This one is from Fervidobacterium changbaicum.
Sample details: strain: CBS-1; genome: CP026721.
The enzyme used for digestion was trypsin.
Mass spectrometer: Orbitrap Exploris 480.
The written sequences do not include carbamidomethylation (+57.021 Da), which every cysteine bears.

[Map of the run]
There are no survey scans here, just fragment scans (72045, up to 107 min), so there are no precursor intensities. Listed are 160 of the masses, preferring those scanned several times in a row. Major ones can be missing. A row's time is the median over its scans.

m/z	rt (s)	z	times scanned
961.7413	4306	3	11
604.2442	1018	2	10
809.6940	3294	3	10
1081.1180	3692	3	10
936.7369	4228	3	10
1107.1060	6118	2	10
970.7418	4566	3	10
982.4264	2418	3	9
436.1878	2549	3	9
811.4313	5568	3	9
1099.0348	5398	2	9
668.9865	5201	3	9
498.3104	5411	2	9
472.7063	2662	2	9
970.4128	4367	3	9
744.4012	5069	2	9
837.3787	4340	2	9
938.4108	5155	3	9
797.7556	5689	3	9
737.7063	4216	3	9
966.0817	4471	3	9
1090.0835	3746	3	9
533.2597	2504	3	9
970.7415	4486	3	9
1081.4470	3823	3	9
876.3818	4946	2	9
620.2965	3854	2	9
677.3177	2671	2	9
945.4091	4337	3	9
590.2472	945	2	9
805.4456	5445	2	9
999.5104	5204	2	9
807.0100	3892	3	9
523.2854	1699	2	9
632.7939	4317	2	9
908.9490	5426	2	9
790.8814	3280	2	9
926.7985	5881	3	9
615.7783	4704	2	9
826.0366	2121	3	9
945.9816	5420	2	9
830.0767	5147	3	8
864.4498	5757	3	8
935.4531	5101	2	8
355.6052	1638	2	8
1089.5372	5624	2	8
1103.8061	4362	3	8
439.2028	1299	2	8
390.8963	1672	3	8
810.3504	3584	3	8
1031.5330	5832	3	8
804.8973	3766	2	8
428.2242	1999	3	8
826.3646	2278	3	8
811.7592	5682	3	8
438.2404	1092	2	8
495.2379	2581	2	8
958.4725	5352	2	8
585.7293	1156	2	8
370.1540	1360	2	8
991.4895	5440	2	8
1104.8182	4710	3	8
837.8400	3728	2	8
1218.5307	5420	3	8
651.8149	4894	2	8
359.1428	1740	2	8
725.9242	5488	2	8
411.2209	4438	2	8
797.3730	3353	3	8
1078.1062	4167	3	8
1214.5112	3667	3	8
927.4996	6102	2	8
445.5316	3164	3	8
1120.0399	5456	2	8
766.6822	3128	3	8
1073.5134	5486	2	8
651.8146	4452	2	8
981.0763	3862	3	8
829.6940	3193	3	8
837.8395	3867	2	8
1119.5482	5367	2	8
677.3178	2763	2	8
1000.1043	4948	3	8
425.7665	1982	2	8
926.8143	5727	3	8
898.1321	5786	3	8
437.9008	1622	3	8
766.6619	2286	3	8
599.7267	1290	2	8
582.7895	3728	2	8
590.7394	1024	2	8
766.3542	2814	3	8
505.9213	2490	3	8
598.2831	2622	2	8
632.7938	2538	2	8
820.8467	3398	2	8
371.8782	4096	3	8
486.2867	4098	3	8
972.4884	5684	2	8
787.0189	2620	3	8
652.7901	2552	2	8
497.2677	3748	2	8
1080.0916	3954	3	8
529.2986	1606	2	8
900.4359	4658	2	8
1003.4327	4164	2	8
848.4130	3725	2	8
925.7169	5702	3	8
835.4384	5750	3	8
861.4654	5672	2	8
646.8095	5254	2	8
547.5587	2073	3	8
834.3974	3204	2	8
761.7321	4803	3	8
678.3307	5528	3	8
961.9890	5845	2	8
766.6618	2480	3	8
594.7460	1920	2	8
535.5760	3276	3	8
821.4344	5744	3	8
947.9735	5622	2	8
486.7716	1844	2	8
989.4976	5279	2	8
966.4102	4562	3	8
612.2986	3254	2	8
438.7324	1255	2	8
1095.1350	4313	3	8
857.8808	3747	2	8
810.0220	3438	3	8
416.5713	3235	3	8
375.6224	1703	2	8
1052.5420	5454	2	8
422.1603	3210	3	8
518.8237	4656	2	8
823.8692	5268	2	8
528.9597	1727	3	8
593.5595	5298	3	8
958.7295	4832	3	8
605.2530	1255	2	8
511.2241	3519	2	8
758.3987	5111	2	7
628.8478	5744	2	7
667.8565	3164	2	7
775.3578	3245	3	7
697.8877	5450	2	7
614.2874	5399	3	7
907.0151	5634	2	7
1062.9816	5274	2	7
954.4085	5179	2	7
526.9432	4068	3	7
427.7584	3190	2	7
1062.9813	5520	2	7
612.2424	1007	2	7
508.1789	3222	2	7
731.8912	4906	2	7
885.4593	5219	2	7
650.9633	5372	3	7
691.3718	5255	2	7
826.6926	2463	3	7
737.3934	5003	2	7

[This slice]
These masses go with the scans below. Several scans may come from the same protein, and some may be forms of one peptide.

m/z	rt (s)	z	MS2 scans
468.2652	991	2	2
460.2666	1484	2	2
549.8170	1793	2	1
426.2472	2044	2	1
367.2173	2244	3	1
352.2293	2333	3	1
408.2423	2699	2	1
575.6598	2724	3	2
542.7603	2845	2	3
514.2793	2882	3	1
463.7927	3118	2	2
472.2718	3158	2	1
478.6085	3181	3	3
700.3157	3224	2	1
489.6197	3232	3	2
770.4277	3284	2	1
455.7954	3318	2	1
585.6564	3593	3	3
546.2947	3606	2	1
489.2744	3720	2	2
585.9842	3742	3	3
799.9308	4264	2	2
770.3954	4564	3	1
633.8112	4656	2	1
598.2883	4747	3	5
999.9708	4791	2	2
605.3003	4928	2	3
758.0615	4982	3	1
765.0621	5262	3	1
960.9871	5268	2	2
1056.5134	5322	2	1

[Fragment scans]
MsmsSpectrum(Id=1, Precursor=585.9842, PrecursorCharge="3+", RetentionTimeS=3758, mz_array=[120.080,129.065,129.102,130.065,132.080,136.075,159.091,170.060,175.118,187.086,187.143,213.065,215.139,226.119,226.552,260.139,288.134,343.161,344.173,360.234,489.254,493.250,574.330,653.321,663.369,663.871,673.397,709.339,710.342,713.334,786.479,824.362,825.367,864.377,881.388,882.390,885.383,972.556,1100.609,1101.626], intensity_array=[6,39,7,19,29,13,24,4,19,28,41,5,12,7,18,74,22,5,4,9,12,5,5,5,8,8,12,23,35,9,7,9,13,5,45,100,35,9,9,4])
Fragment annotation:
- 175.118: y1
- 360.234: y3
- 574.330: y5
- 673.397: y6
- 786.479: y7
- 972.556: y8
- 1100.609: y10
- 663.369: y12²⁺
- 215.139: b2
- 713.334: b7
- 187.143: a2
- 159.091: immonium W
- 663.871: y12²⁺ iso1
Putative peptide: TLESPQGAWIVVN(+0.98)GKR, 95%

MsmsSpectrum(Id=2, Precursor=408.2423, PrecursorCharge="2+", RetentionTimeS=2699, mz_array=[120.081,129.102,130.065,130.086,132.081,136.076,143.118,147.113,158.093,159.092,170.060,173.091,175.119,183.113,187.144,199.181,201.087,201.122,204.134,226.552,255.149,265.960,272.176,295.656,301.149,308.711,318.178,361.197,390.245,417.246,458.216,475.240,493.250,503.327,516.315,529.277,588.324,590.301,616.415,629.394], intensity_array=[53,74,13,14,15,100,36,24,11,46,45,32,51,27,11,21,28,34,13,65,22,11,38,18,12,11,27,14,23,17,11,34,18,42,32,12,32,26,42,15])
Fragment annotation:
- 147.113: y1
- 204.134: y2
- 318.178: y3
- 417.246: y4
- 516.315: y5
- 629.394: y6
- 129.102: y1-H2O
- 130.086: y1-NH3
- 301.149: y3-NH3
- 272.176: a2
- 159.092: immonium W
Putative peptide: WIVVNGK, 99%

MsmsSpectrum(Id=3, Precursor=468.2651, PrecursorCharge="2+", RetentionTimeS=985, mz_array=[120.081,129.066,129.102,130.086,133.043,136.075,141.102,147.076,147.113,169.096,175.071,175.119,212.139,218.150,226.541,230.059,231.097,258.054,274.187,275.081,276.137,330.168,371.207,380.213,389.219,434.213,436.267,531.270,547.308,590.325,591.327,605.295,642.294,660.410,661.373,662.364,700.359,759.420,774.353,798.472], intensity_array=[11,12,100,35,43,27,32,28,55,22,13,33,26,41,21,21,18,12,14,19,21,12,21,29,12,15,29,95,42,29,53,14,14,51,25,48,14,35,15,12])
Fragment annotation:
- 147.113: y1
- 218.150: y2
- 547.308: y5
- 276.137: b2
- 389.219: b3
- 605.295: b5
- 129.102: y1-H2O
- 130.086: y1-NH3
- 212.139: b2-CH4SO
- 371.207: b3-H2O
- 436.267: p-CH4SO²⁺
Putative peptide: M(+15.99)KISEIAK, 99%

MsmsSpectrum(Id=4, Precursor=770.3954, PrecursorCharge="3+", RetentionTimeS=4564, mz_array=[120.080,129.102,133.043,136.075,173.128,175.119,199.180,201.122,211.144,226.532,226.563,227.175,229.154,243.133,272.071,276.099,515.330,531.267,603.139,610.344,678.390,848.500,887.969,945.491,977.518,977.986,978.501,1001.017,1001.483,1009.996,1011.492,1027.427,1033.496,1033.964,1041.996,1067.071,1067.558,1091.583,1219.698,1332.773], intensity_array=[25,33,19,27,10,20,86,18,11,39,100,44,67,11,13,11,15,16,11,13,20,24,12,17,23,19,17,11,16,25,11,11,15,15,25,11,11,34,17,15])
Fragment annotation:
- 175.119: y1
- 515.330: y4
- 678.390: y5
- 848.500: y7
- 1091.583: y9
- 610.344: y10²⁺
- 1332.773: y11
- 1041.996: y17²⁺
- 227.175: b2
- 1011.492: b17²⁺
- 1033.496: y17-NH3²⁺
- 199.180: a2
- 136.075: immonium Y
Putative peptide: ILEDEM(+15.99)ETLKNEGLYINIR, 99%

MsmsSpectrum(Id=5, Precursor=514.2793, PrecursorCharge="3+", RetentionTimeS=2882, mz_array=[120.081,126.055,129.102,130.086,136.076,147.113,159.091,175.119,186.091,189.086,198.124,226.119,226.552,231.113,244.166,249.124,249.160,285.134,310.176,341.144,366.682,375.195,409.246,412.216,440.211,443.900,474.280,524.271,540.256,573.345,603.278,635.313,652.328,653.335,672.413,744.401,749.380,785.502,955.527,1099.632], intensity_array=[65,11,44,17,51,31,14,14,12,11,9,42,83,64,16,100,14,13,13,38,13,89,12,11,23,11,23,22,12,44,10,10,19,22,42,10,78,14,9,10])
Fragment annotation:
- 175.119: y1
- 474.280: y4
- 573.345: y5
- 672.413: y6
- 785.502: y7
- 1099.632: y10
- 189.086: a2
- 159.091: immonium W
Putative peptide: ESPQGAWIVVNGKR, 90%

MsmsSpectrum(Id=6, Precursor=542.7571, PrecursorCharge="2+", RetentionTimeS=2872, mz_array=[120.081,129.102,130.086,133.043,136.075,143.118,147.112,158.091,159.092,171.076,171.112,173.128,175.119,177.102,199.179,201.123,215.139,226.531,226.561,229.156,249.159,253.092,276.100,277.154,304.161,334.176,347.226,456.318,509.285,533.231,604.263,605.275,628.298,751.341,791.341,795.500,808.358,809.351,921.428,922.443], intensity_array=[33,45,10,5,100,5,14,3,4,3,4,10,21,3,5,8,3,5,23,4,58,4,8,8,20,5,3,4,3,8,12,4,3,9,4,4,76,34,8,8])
Fragment annotation:
- 175.119: y1
- 304.161: y2
- 533.231: y4
- 604.263: y5
- 751.341: y6
- 808.358: y7
- 277.154: b2
- 334.176: b3
- 158.091: y1-NH3
- 249.159: a2
- 143.118: internal LG-CO
- 171.112: internal LG
- 120.081: immonium F
- 136.075: immonium Y
Putative peptide: YLGFANDER, 99%

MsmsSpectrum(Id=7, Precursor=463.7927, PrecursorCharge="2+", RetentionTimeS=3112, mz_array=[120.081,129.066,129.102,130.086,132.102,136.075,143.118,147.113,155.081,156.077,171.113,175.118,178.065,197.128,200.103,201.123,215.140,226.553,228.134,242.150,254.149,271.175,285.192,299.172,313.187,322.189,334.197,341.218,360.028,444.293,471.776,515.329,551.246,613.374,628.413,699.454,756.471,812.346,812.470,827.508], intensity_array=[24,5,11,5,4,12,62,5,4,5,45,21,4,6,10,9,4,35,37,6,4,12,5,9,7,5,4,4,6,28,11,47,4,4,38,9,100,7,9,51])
Fragment annotation:
- 175.118: y1
- 444.293: y4
- 515.329: y5
- 628.413: y6
- 699.454: y7
- 756.471: y8
- 827.508: y9
- 171.113: b2
- 228.134: b3
- 299.172: b4
- 271.175: y2-NH3
- 143.118: a2
- 129.066: internal AG
- 200.103: internal AGA
- 242.150: internal GAL
- 313.187: internal AGAL
- 341.218: internal LAGV
Putative peptide: VAGALAGVIR, 99%

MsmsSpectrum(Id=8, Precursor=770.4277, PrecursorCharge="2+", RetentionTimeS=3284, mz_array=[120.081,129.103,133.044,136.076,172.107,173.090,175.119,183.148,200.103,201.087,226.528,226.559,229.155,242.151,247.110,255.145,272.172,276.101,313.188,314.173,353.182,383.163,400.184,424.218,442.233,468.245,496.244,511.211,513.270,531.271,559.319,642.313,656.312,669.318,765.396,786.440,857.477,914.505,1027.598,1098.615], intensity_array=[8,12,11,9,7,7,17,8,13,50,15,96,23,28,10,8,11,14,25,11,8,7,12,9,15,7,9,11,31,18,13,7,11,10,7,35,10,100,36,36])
Fragment annotation:
- 559.319: y5
- 786.440: y8
- 857.477: y9
- 914.505: y10
- 1027.598: y11
- 1098.615: y12
- 201.087: b2
- 314.173: b3
- 442.233: b4
- 513.270: b5
- 129.103: y1-H2O
- 229.155: y2-NH3
- 424.218: b4-H2O
- 496.244: b5-NH3
- 173.090: a2
- 172.107: internal QA-CO
- 200.103: internal QA
- 242.151: internal IQ
- 313.188: internal IQA
Putative peptide: AEIQAIGAGAVNQAVK, 99%

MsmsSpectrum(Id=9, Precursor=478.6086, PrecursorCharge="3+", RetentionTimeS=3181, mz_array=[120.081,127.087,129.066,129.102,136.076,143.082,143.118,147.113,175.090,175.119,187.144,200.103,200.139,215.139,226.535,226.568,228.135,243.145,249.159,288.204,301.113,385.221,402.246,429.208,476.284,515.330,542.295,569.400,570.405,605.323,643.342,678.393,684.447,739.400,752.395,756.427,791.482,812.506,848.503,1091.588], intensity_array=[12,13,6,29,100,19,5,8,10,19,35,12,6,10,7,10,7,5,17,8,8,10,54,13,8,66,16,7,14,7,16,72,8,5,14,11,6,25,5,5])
Against scan 4, the neutral mass is about 875.36 Da lighter. The peaks in common include scan 4's y1, y4, y5, y7 and y9.
Fragment annotation:
- 175.119: y1
- 288.204: y2
- 402.246: y3
- 515.330: y4
- 678.393: y5
- 791.482: y6
- 848.503: y7
- 1091.588: y9
- 215.139: b2
- 643.342: b6
- 756.427: b7
- 385.221: y3-NH3
- 739.400: b7-NH3
- 187.144: a2
- 200.139: internal IN-CO
- 228.135: internal IN
- 243.145: internal KN
- 301.113: internal NEG
- 429.208: internal KNEG
- 136.076: immonium Y
Putative peptide: TLKNEGLYINIR, 99%

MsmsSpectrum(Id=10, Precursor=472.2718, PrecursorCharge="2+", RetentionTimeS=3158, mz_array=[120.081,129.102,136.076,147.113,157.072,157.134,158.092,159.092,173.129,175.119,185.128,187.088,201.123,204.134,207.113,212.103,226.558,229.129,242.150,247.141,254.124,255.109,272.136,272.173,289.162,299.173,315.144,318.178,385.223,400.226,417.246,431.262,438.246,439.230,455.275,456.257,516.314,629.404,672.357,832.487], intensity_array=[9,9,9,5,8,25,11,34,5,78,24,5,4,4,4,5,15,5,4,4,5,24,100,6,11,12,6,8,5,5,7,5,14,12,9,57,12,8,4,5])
Compared with scan 2, this peptide measures about 128.06 Da heavier. Recurring here: scan 2's y1, y2, y3, y4, y5 and y6.
Fragment annotation:
- 147.113: y1
- 204.134: y2
- 318.178: y3
- 417.246: y4
- 516.314: y5
- 629.404: y6
- 315.144: b3
- 129.102: y1-H2O
- 159.092: immonium W
Putative peptide: GAWIVVNGK, 95%

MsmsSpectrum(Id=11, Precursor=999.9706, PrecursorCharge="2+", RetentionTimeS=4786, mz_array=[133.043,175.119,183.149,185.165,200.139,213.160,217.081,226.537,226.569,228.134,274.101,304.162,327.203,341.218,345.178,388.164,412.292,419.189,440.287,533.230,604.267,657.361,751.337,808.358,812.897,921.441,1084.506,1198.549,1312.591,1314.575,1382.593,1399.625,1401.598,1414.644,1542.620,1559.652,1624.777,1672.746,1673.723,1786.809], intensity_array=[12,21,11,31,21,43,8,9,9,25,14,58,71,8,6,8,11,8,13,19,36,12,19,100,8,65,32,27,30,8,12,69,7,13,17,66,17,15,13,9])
Against scan 6, this peptide measures about 914.43 Da heavier. The peaks in common include scan 6's y1, y2, y4, y5, y6 and y7.
Fragment annotation:
- 175.119: y1
- 304.162: y2
- 419.189: y3
- 533.230: y4
- 604.267: y5
- 751.337: y6
- 808.358: y7
- 921.441: y8
- 1084.506: y9
- 1198.549: y10
- 1312.591: y11
- 1399.625: y12
- 1559.652: y13
- 1672.746: y14
- 213.160: b2
- 327.203: b3
- 440.287: b4
- 1382.593: y12-NH3
- 1542.620: y13-NH3
- 185.165: a2
- 412.292: a4
- 200.139: internal LN-CO
- 228.134: internal LN
- 341.218: internal LNL
- 388.164: internal NLC
- 133.043: immonium C(cam)
Putative peptide: VLNLCSNNYLGFANDER, 99%

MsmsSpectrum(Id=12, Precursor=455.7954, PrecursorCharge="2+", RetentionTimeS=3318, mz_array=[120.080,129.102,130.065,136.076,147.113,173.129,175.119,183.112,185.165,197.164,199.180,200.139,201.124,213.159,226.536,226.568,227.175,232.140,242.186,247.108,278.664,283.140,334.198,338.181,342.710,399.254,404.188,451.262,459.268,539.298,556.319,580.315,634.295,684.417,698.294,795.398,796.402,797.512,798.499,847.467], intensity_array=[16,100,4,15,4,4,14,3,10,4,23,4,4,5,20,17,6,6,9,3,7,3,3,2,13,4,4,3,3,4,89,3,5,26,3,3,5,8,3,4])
Fragment annotation: -
Putative peptide: no peptide assigned

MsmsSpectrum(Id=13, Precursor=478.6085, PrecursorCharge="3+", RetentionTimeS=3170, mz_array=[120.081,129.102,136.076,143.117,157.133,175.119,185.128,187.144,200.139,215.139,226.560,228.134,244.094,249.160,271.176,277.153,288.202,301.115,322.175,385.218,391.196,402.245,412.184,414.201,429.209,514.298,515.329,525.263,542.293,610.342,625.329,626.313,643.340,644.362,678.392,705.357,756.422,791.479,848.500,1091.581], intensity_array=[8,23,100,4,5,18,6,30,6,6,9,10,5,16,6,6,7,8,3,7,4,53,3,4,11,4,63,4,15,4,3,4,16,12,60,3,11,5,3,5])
Same precursor as scan 9 and at about the same time. Shared peaks include that scan's y1, y2, y3, y4, y5, y6, y7 and y9.
Fragment annotation:
- 175.119: y1
- 288.202: y2
- 402.245: y3
- 515.329: y4
- 678.392: y5
- 791.479: y6
- 848.500: y7
- 1091.581: y9
- 610.342: y10²⁺
- 215.139: b2
- 643.340: b6
- 322.175: b6²⁺
- 756.422: b7
- 271.176: y2-NH3
- 385.218: y3-NH3
- 625.329: b6-H2O
- 626.313: b6-NH3
- 187.144: a2
- 200.139: internal IN-CO
- 228.134: internal IN
- 244.094: internal NE
- 249.160: internal LY-CO
- 277.153: internal LY
- 301.115: internal NEG
- 391.196: internal YIN
- 414.201: internal NEGL
- 429.209: internal KNEG
- 136.076: immonium Y
Putative peptide: TLKNEGLYINIR, 99%

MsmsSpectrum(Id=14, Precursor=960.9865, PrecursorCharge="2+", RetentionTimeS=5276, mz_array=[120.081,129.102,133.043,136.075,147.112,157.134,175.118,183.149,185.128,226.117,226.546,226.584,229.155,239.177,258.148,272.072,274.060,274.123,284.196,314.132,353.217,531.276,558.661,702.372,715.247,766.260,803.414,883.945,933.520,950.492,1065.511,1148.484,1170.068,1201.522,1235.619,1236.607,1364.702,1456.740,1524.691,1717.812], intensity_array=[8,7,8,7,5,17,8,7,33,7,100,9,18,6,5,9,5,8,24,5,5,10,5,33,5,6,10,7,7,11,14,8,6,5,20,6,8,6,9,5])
Fragment annotation:
- 147.112: y1
- 702.372: y6
- 803.414: y7
- 950.492: y8
- 1065.511: y9
- 1235.619: y11
- 1524.691: y13
- 185.128: b2
- 284.196: b3
- 129.102: y1-H2O
- 258.148: y2-H2O
- 157.134: a2
- 314.132: internal TPD
- 120.081: immonium F
- 133.043: immonium C(cam)
Putative peptide: AIVLCEGLDFTPDTIEK, 99%

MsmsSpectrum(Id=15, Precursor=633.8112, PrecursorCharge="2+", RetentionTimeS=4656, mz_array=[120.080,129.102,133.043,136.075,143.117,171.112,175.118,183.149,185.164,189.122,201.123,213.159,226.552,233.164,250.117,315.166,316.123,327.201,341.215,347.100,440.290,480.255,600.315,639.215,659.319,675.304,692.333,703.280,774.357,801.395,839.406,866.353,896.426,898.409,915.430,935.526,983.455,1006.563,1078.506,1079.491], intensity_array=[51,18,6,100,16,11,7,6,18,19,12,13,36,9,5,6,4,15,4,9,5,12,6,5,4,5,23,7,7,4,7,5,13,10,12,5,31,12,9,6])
Relative to scan 11, this peptide measures about 732.32 Da lighter. The peaks in common include scan 11's b2, b3 and b4. Shifted by that mass: that scan's y8 to 189.122 (y2 here).
Fragment annotation:
- 189.122: y2
- 213.159: b2
- 327.201: b3
- 440.290: b4
- 600.315: b5
- 801.395: b7
- 915.430: b8
- 1078.506: b9
- 171.112: y2-H2O
- 898.409: b8-NH3
- 185.164: a2
- 316.123: internal SNN
- 341.215: internal LNL
- 133.043: immonium C(cam)
- 136.075: immonium Y
Putative peptide: VLNLCSNNYLG, 99%

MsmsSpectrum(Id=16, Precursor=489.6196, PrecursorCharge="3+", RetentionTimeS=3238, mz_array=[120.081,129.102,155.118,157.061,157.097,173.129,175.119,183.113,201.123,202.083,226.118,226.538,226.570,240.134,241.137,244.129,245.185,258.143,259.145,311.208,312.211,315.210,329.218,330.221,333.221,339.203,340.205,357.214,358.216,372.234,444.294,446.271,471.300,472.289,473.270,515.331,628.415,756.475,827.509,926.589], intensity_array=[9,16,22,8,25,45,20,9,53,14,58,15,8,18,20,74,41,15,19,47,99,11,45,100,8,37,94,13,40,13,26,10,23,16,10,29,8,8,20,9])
Relative to scan 7, this peptide measures about 540.27 Da heavier. Recurring here: scan 7's y1, y4, y5, y6, y8 and y9.
Fragment annotation:
- 175.119: y1
- 444.294: y4
- 515.331: y5
- 628.415: y6
- 756.475: y8
- 827.509: y9
- 926.589: y10
- 202.083: b2
Putative peptide: SNPNKVAGALAGVIR, 90%

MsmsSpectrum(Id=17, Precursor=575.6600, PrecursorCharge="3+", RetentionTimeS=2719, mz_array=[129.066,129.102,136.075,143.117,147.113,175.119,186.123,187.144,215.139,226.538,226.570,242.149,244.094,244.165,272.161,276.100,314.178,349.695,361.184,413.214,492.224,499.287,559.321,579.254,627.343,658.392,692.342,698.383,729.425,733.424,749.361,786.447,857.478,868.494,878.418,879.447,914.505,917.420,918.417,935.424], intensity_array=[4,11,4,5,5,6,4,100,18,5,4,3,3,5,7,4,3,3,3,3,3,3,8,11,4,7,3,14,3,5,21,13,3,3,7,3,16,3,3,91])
Against scan 8, the neutral mass is about 185.12 Da heavier. Recurring here: scan 8's y5, y8, y9 and y10. Shifted by that mass: that scan's b3 to 499.287 (b5 here), b4 to 627.343 (b6 here), b5 to 698.383 (b7 here).
Fragment annotation:
- 147.113: y1
- 559.321: y5
- 658.392: y6
- 729.425: y7
- 786.447: y8
- 857.478: y9
- 914.505: y10
- 186.123: b2
- 499.287: b5
- 627.343: b6
- 314.178: b6²⁺
- 698.383: b7
- 349.695: b7²⁺
- 868.494: b9
- 129.102: y1-H2O
- 242.149: internal AIG
- 413.214: internal AVNQ
Putative peptide: GKAEIQAIGAGAVNQAVK, 99%
Probable second peptide in the scan: TIGEGLSMGER, charge 2, m/z 575.28; its peaks: y1 175.119, b2 215.139, b3 272.161, y3 361.184, y4 492.224, y5 579.254, y6 692.342, y7 749.361, y9 935.424

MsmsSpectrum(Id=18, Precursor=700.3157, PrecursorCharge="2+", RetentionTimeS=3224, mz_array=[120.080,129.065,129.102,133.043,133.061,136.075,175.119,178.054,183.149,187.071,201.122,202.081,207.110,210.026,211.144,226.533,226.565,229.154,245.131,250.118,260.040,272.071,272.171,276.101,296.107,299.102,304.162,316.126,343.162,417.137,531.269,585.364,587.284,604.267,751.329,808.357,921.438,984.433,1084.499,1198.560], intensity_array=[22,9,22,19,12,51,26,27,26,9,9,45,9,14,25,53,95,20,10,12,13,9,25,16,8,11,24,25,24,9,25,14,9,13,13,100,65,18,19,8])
Compared with scan 6, the neutral mass is about 315.12 Da heavier. Recurring here: scan 6's y1, y2, y5, y6 and y7.
Fragment annotation:
- 175.119: y1
- 304.162: y2
- 604.267: y5
- 751.329: y6
- 808.357: y7
- 921.438: y8
- 1084.499: y9
- 1198.560: y10
- 202.081: b2
- 316.126: b3
- 299.102: b3-NH3
- 120.080: immonium F
- 136.075: immonium Y
Putative peptide: SNNYLGFANDER, 99%

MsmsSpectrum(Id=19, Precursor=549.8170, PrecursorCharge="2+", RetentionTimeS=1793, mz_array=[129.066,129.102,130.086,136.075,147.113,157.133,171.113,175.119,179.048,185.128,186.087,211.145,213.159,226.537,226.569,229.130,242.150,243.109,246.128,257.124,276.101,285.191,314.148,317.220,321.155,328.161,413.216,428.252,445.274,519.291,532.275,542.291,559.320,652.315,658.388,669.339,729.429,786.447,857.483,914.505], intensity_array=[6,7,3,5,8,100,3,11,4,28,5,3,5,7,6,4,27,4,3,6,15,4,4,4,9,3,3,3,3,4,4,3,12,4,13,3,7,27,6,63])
Relative to scan 8, this peptide measures about 441.22 Da lighter. Recurring here: scan 8's y5, y8, y9 and y10.
Fragment annotation:
- 147.113: y1
- 317.220: y3
- 445.274: y4
- 559.320: y5
- 658.388: y6
- 729.429: y7
- 786.447: y8
- 857.483: y9
- 914.505: y10
- 185.128: b2
- 242.150: b3
- 129.102: y1-H2O
- 130.086: y1-NH3
- 428.252: y4-NH3
- 542.291: y5-NH3
- 157.133: a2
- 129.066: internal GA
- 171.113: internal IG
- 186.087: internal GAG
- 243.109: internal NQ
- 257.124: internal GAGA
- 314.148: internal NQA
- 413.216: internal AVNQ
Putative peptide: AIGAGAVNQAVK, 99%

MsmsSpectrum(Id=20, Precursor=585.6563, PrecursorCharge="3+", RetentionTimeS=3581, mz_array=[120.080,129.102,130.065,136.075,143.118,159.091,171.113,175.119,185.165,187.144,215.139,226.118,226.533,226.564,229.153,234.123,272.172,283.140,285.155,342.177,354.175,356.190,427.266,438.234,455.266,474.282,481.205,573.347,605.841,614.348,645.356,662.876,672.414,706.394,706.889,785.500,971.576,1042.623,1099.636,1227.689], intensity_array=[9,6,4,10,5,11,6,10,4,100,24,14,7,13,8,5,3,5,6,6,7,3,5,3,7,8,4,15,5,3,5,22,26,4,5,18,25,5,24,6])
Against scan 1, this peptide measures about 0.98 Da lighter. Shared peaks include that scan's b2 and y1. Moved by the same mass: that scan's y5 to 573.347, y6 to 672.414, y7 to 785.500, y8 to 971.576, y10 to 1099.636.
Fragment annotation:
- 175.119: y1
- 474.282: y4
- 573.347: y5
- 672.414: y6
- 785.500: y7
- 971.576: y8
- 1042.623: y9
- 1099.636: y10
- 1227.689: y11
- 614.348: y11²⁺
- 662.876: y12²⁺
- 706.394: y13²⁺
- 215.139: b2
- 605.841: y11-NH3²⁺
- 187.144: a2
- 226.118: internal PQ
- 283.140: internal PQG
- 354.175: internal PQGA
- 159.091: immonium W
Putative peptide: TLESPQGAWIVVNGKR, 99%

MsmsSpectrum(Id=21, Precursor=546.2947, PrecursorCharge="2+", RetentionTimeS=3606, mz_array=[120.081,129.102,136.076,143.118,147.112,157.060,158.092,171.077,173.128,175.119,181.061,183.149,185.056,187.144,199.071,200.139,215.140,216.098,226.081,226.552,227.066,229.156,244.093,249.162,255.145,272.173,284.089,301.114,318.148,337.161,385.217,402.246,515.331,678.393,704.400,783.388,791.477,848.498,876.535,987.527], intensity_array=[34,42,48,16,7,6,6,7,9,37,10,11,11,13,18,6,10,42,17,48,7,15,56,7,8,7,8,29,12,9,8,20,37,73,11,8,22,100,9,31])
Against scan 13, this peptide measures about 342.23 Da lighter. Recurring here: scan 13's y1, y3, y4, y5, y6 and y7. Shifted by that mass: scan 13's b6 to 301.114 (b3 here).
Fragment annotation:
- 175.119: y1
- 402.246: y3
- 515.331: y4
- 678.393: y5
- 791.477: y6
- 848.498: y7
- 244.093: b2
- 301.114: b3
- 158.092: y1-NH3
- 385.217: y3-NH3
- 226.081: b2-H2O
- 227.066: b2-NH3
- 284.089: b3-NH3
- 216.098: a2
- 136.076: immonium Y
Putative peptide: NEGLYINIR, 99%

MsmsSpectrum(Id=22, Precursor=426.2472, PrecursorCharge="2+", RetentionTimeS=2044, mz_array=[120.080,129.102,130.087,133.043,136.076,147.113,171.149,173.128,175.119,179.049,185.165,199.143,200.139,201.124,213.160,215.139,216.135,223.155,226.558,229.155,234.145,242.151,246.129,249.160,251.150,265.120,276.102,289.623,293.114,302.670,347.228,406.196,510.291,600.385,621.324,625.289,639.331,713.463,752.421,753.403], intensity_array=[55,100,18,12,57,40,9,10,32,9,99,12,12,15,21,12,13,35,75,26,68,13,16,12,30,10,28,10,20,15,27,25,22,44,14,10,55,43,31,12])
Fragment annotation:
- 147.113: y1
- 234.145: y2
- 347.228: y3
- 510.291: y4
- 639.331: y5
- 752.421: y6
- 213.160: b2
- 129.102: y1-H2O
- 130.087: y1-NH3
- 216.135: y2-H2O
- 621.324: y5-H2O
- 185.165: a2
- 406.196: internal IEY
- 136.076: immonium Y
Putative peptide: VIEYISK, 99%

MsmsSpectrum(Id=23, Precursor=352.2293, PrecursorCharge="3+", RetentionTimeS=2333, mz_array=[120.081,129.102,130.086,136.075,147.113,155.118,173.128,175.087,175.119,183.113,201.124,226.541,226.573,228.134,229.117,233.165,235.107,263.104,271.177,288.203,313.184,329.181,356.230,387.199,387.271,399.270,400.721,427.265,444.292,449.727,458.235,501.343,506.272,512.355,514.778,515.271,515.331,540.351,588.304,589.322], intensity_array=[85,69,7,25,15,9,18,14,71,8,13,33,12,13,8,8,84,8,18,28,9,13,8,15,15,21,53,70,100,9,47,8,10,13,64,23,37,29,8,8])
Compared with scan 7, the neutral mass is about 128.10 Da heavier. The peaks in common include that scan's y1, y4 and y5. Shifted by that mass: that scan's b3 to 356.230 (b4 here), b4 to 427.265 (b5 here).
Fragment annotation:
- 175.119: y1
- 288.203: y2
- 387.271: y3
- 444.292: y4
- 515.331: y5
- 356.230: b4
- 427.265: b5
- 540.351: b6
- 271.177: y2-NH3
- 399.270: a5
- 512.355: a6
- 228.134: internal VAG
- 313.184: internal AGAL
Putative peptide: KVAGALAGVIR, 99%

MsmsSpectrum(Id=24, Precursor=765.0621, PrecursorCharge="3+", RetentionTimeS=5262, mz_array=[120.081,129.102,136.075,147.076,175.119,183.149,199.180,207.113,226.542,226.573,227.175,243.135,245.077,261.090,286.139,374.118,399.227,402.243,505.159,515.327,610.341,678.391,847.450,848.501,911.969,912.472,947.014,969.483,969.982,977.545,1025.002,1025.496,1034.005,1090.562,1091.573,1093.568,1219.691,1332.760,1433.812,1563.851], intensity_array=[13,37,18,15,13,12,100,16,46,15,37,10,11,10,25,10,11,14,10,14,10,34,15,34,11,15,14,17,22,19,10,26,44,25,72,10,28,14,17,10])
Relative to scan 4, the neutral mass is about 16.00 Da lighter. Shared peaks include that scan's b2, y1, y4, y5, y7, y9, y10²⁺ and y11. Shifted by that mass, divided by the ion's charge: scan 4's y17²⁺ to 1034.005.
Fragment annotation:
- 175.119: y1
- 402.243: y3
- 515.327: y4
- 678.391: y5
- 848.501: y7
- 977.545: y8
- 1091.573: y9
- 1219.691: y10
- 610.341: y10²⁺
- 1332.760: y11
- 1433.812: y12
- 847.450: y14²⁺
- 911.969: y15²⁺
- 969.483: y16²⁺
- 1034.005: y17²⁺
- 1090.562: y18²⁺
- 227.175: b2
- 1025.002: y17-H2O²⁺
- 1025.496: y17-NH3²⁺
- 199.180: a2
- 243.135: internal LE
- 245.077: internal ED
- 261.090: internal EM
- 374.118: internal EDE
- 505.159: internal EDEM
- 136.075: immonium Y
- 912.472: y15²⁺ iso1
- 969.982: y16²⁺ iso1
Putative peptide: ILEDEMETLKNEGLYINIR, 99%

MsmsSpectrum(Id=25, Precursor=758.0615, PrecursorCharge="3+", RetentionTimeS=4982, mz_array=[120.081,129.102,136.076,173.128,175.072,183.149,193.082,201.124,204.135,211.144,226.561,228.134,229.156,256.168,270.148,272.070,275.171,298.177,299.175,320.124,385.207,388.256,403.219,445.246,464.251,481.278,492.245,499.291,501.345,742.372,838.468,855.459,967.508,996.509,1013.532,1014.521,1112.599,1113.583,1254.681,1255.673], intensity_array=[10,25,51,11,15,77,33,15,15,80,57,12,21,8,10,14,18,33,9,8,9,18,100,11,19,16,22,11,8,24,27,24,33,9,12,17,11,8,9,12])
Fragment annotation:
- 204.135: y2
- 275.171: y3
- 388.256: y4
- 501.345: y5
- 838.468: y8
- 967.508: y9
- 1254.681: y12
- 742.372: b7
- 855.459: b8
- 129.102: y1-H2O
- 136.076: immonium Y
Putative peptide: AKEEGINLYSSLESSYILAGK, 90%

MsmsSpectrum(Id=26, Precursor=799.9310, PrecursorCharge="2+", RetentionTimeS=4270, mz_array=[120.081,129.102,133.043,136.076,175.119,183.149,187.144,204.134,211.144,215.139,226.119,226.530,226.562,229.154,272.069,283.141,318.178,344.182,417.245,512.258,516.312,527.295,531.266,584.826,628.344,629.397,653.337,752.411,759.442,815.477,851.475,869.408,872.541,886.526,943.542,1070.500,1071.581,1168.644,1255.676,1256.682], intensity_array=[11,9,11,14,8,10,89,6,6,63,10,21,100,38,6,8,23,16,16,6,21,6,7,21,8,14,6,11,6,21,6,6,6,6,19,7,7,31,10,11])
Against scan 20, this peptide measures about 156.10 Da lighter. The peaks in common include scan 20's b2. Shifted by that mass: scan 20's y4 to 318.178 (y3 here), y5 to 417.245 (y4 here), y6 to 516.312 (y5 here), y7 to 629.397 (y6 here), y8 to 815.477 (y7 here).
Fragment annotation:
- 204.134: y2
- 318.178: y3
- 417.245: y4
- 516.312: y5
- 629.397: y6
- 815.477: y7
- 886.526: y8
- 943.542: y9
- 1071.581: y10
- 1168.644: y11
- 584.826: y11²⁺
- 1255.676: y12
- 628.344: y12²⁺
- 215.139: b2
- 344.182: b3
- 129.102: y1-H2O
- 187.144: a2
- 226.119: internal PQ
- 283.141: internal PQG
- 653.337: internal PQGAWI
- 1256.682: y12 iso1
Putative peptide: TLESPQGAWIVVNGK, 99%

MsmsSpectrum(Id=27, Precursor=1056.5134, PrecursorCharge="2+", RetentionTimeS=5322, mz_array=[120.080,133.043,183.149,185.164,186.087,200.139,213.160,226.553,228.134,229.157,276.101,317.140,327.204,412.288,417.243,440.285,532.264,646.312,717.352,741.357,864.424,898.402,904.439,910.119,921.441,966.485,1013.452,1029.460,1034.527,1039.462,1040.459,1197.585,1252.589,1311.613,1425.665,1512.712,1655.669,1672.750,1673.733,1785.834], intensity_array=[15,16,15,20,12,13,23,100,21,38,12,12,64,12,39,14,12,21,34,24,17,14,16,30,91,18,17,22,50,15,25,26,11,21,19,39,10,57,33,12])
Compared with scan 11, this peptide measures about 113.09 Da heavier. Recurring here: scan 11's b2, b3 and b4. Moved by the same mass: scan 11's y2 to 417.243 (y3 here), y3 to 532.264 (y4 here), y4 to 646.312 (y5 here), y5 to 717.352 (y6 here), y6 to 864.424 (y7 here).
Fragment annotation:
- 417.243: y3
- 532.264: y4
- 646.312: y5
- 717.352: y6
- 864.424: y7
- 921.441: y8
- 1034.527: y9
- 1197.585: y10
- 1311.613: y11
- 1425.665: y12
- 1512.712: y13
- 1672.750: y14
- 1785.834: y15
- 213.160: b2
- 327.204: b3
- 440.285: b4
- 898.402: b8-NH3
- 185.164: a2
- 412.288: a4
- 186.087: internal AN
- 200.139: internal LN-CO
- 228.134: internal LN
- 120.080: immonium F
- 133.043: immonium C(cam)
Putative peptide: VLNLCSNNYLGFANDERL, 99%

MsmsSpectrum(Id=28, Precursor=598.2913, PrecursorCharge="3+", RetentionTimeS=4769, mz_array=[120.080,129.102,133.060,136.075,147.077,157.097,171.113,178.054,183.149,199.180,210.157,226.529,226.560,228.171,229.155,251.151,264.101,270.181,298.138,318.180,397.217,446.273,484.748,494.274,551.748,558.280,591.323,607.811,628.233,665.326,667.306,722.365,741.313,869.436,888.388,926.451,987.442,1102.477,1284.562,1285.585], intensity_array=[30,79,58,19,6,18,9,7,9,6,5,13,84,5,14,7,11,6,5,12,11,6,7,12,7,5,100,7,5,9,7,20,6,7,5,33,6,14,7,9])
Fragment annotation: -
Putative peptide: no peptide assigned

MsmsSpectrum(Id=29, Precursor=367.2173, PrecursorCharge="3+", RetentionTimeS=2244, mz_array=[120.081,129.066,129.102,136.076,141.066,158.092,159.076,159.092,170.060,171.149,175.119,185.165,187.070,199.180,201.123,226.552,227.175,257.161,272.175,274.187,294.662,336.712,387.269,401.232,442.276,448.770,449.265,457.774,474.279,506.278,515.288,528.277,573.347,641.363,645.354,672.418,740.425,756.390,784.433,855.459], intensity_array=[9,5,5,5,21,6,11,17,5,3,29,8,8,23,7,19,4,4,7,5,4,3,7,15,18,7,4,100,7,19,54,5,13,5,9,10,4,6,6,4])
Against scan 10, the neutral mass is about 156.10 Da heavier. Moved by the same mass: that scan's y3 to 474.279 (y4 here), y4 to 573.347 (y5 here), y5 to 672.418 (y6 here).
Fragment annotation:
- 175.119: y1
- 474.279: y4
- 573.347: y5
- 672.418: y6
- 336.712: y6²⁺
- 129.066: b2
- 158.092: y1-NH3
- 159.092: immonium W
Putative peptide: GAWIVVNGKR, 99%

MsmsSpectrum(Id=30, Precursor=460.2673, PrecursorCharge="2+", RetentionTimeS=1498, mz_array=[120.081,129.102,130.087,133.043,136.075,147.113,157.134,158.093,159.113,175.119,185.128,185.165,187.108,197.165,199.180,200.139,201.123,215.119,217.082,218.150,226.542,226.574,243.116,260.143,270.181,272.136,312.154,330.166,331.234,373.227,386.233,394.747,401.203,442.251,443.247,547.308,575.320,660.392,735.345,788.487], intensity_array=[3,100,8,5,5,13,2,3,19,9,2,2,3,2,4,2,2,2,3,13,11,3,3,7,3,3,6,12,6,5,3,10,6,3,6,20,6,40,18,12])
Relative to scan 3, the neutral mass is about 16.00 Da lighter. The peaks in common include that scan's y1, y2 and y5. Shifted by that mass: scan 3's b2 to 260.143, b3 to 373.227.
Fragment annotation:
- 147.113: y1
- 218.150: y2
- 331.234: y3
- 547.308: y5
- 660.392: y6
- 788.487: y7
- 394.747: y7²⁺
- 260.143: b2
- 373.227: b3
- 129.102: y1-H2O
- 130.087: y1-NH3
- 200.139: y2-H2O
- 201.123: y2-NH3
- 443.247: y4-NH3
- 386.233: y7-NH3²⁺
- 243.116: b2-NH3
- 442.251: b4-H2O
- 312.154: internal ISE-H2O
- 330.166: internal ISE
- 401.203: internal SEIA
Putative peptide: MKISEIAK, 99%

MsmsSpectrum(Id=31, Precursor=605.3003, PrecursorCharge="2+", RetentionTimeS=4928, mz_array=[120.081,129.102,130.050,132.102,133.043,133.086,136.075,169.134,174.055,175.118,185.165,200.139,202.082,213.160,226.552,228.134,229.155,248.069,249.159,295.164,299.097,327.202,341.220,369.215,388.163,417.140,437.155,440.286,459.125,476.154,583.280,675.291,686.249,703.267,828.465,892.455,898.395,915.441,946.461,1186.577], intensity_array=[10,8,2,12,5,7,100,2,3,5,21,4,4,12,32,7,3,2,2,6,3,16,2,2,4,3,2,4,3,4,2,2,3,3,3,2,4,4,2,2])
Against scan 15, the neutral mass is about 57.02 Da lighter. The peaks in common include scan 15's b2, b3, b4 and b8. Moved by the same mass: scan 15's y2 to 132.102 (y1 here).
Fragment annotation:
- 132.102: y1
- 295.164: y2
- 213.160: b2
- 327.202: b3
- 440.286: b4
- 915.441: b8
- 185.165: a2
- 200.139: internal LN-CO
- 202.082: internal SN
- 228.134: internal LN
- 248.069: internal CS
- 341.220: internal LNL
- 388.163: internal NLC
- 476.154: internal CSNN
- 133.043: immonium C(cam)
- 136.075: immonium Y
Putative peptide: VLNLCSNNYL, 99%

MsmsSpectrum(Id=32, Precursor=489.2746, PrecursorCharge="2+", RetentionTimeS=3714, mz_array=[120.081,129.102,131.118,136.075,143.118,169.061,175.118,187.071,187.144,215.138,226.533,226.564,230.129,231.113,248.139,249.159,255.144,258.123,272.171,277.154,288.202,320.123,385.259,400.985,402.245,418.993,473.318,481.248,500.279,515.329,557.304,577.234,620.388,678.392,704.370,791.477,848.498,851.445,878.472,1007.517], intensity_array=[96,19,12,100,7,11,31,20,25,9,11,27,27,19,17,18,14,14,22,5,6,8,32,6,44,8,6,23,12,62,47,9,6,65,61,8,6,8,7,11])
Relative to scan 21, this peptide measures about 114.04 Da lighter. Shared peaks include scan 21's y1, y3, y4, y5, y6 and y7. Moved by the same mass: scan 21's b3 to 187.071 (b2 here).
Fragment annotation:
- 175.118: y1
- 288.202: y2
- 402.245: y3
- 515.329: y4
- 678.392: y5
- 791.477: y6
- 848.498: y7
- 187.071: b2
- 169.061: b2-H2O
- 136.075: immonium Y
Putative peptide: EGLYINIR, 99%

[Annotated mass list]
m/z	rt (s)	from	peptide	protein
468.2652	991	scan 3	M(+15.99)KISEIAK	Iron-sulfur binding hydrogenase (A0ABX5QQJ8)
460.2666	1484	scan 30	MKISEIAK	Iron-sulfur binding hydrogenase (A0ABX5QQJ8)
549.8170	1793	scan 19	AIGAGAVNQAVK	Stage V sporulation protein S (A0ABX5QR37)
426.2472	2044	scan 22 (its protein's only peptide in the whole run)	VIEYISK	TM0106 family RecB-like putative nuclease (A0ABX5QU86) (rests on one peptide)
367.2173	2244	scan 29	GAWIVVNGKR	8-amino-7-ketopelargonate synthase (A0ABX5QS44)
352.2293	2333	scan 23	KVAGALAGVIR	Stage V sporulation protein S (A0ABX5QR37)
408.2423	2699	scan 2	WIVVNGK	8-amino-7-ketopelargonate synthase (A0ABX5QS44)
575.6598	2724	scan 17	GKAEIQAIGAGAVNQAVK	Stage V sporulation protein S (A0ABX5QR37)
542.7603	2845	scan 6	YLGFANDER	8-amino-7-ketopelargonate synthase (A0ABX5QS44)
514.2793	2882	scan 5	ESPQGAWIVVNGKR	8-amino-7-ketopelargonate synthase (A0ABX5QS44)
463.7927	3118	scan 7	VAGALAGVIR	Stage V sporulation protein S (A0ABX5QR37)
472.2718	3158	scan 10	GAWIVVNGK	8-amino-7-ketopelargonate synthase (A0ABX5QS44)
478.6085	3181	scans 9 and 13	TLKNEGLYINIR	8-amino-7-ketopelargonate synthase (A0ABX5QS44)
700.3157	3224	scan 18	SNNYLGFANDER	8-amino-7-ketopelargonate synthase (A0ABX5QS44)
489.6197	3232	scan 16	SNPNKVAGALAGVIR	Stage V sporulation protein S (A0ABX5QR37)
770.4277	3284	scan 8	AEIQAIGAGAVNQAVK	Stage V sporulation protein S (A0ABX5QR37)
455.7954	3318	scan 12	not assigned	-
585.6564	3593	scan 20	TLESPQGAWIVVNGKR	8-amino-7-ketopelargonate synthase (A0ABX5QS44)
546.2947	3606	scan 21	NEGLYINIR	8-amino-7-ketopelargonate synthase (A0ABX5QS44)
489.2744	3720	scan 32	EGLYINIR	8-amino-7-ketopelargonate synthase (A0ABX5QS44)
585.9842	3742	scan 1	TLESPQGAWIVVN(+0.98)GKR	8-amino-7-ketopelargonate synthase (A0ABX5QS44)
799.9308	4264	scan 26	TLESPQGAWIVVNGK	8-amino-7-ketopelargonate synthase (A0ABX5QS44)
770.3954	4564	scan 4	ILEDEM(+15.99)ETLKNEGLYINIR	8-amino-7-ketopelargonate synthase (A0ABX5QS44)
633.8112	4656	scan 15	VLNLCSNNYLG	8-amino-7-ketopelargonate synthase (A0ABX5QS44)
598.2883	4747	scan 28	not assigned	-
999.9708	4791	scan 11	VLNLCSNNYLGFANDER	8-amino-7-ketopelargonate synthase (A0ABX5QS44)
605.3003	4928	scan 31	VLNLCSNNYL	8-amino-7-ketopelargonate synthase (A0ABX5QS44)
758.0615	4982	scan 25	AKEEGINLYSSLESSYILAGK	Iron-sulfur binding hydrogenase (A0ABX5QQJ8)
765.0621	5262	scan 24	ILEDEMETLKNEGLYINIR	8-amino-7-ketopelargonate synthase (A0ABX5QS44)
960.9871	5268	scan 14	AIVLCEGLDFTPDTIEK	Iron-sulfur binding hydrogenase (A0ABX5QQJ8)
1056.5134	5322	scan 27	VLNLCSNNYLGFANDERL	8-amino-7-ketopelargonate synthase (A0ABX5QS44)

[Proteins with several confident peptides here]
- Scans 1, 2, 4, 5, 6, 9, 10, 11, 13, 15, 18, 20, 21, 24, 26, 27, 29, 31 and 32: 16 peptides of 8-amino-7-ketopelargonate synthase (CBS1_05690, A0ABX5QS44). These scans cover residues 6-58 of its 395 residues.
- Scans 3, 14, 25 and 30: 3 peptides of Iron-sulfur binding hydrogenase (CBS1_02505, A0ABX5QQJ8). These scans cover residues 1-8 and 65-102 of its 109 residues.
- Scans 7, 8, 16, 17, 19 and 23: 6 peptides of Stage V sporulation protein S (CBS1_03795, A0ABX5QR37). These scans cover residues 10-24 and 27-44 of its 87 residues.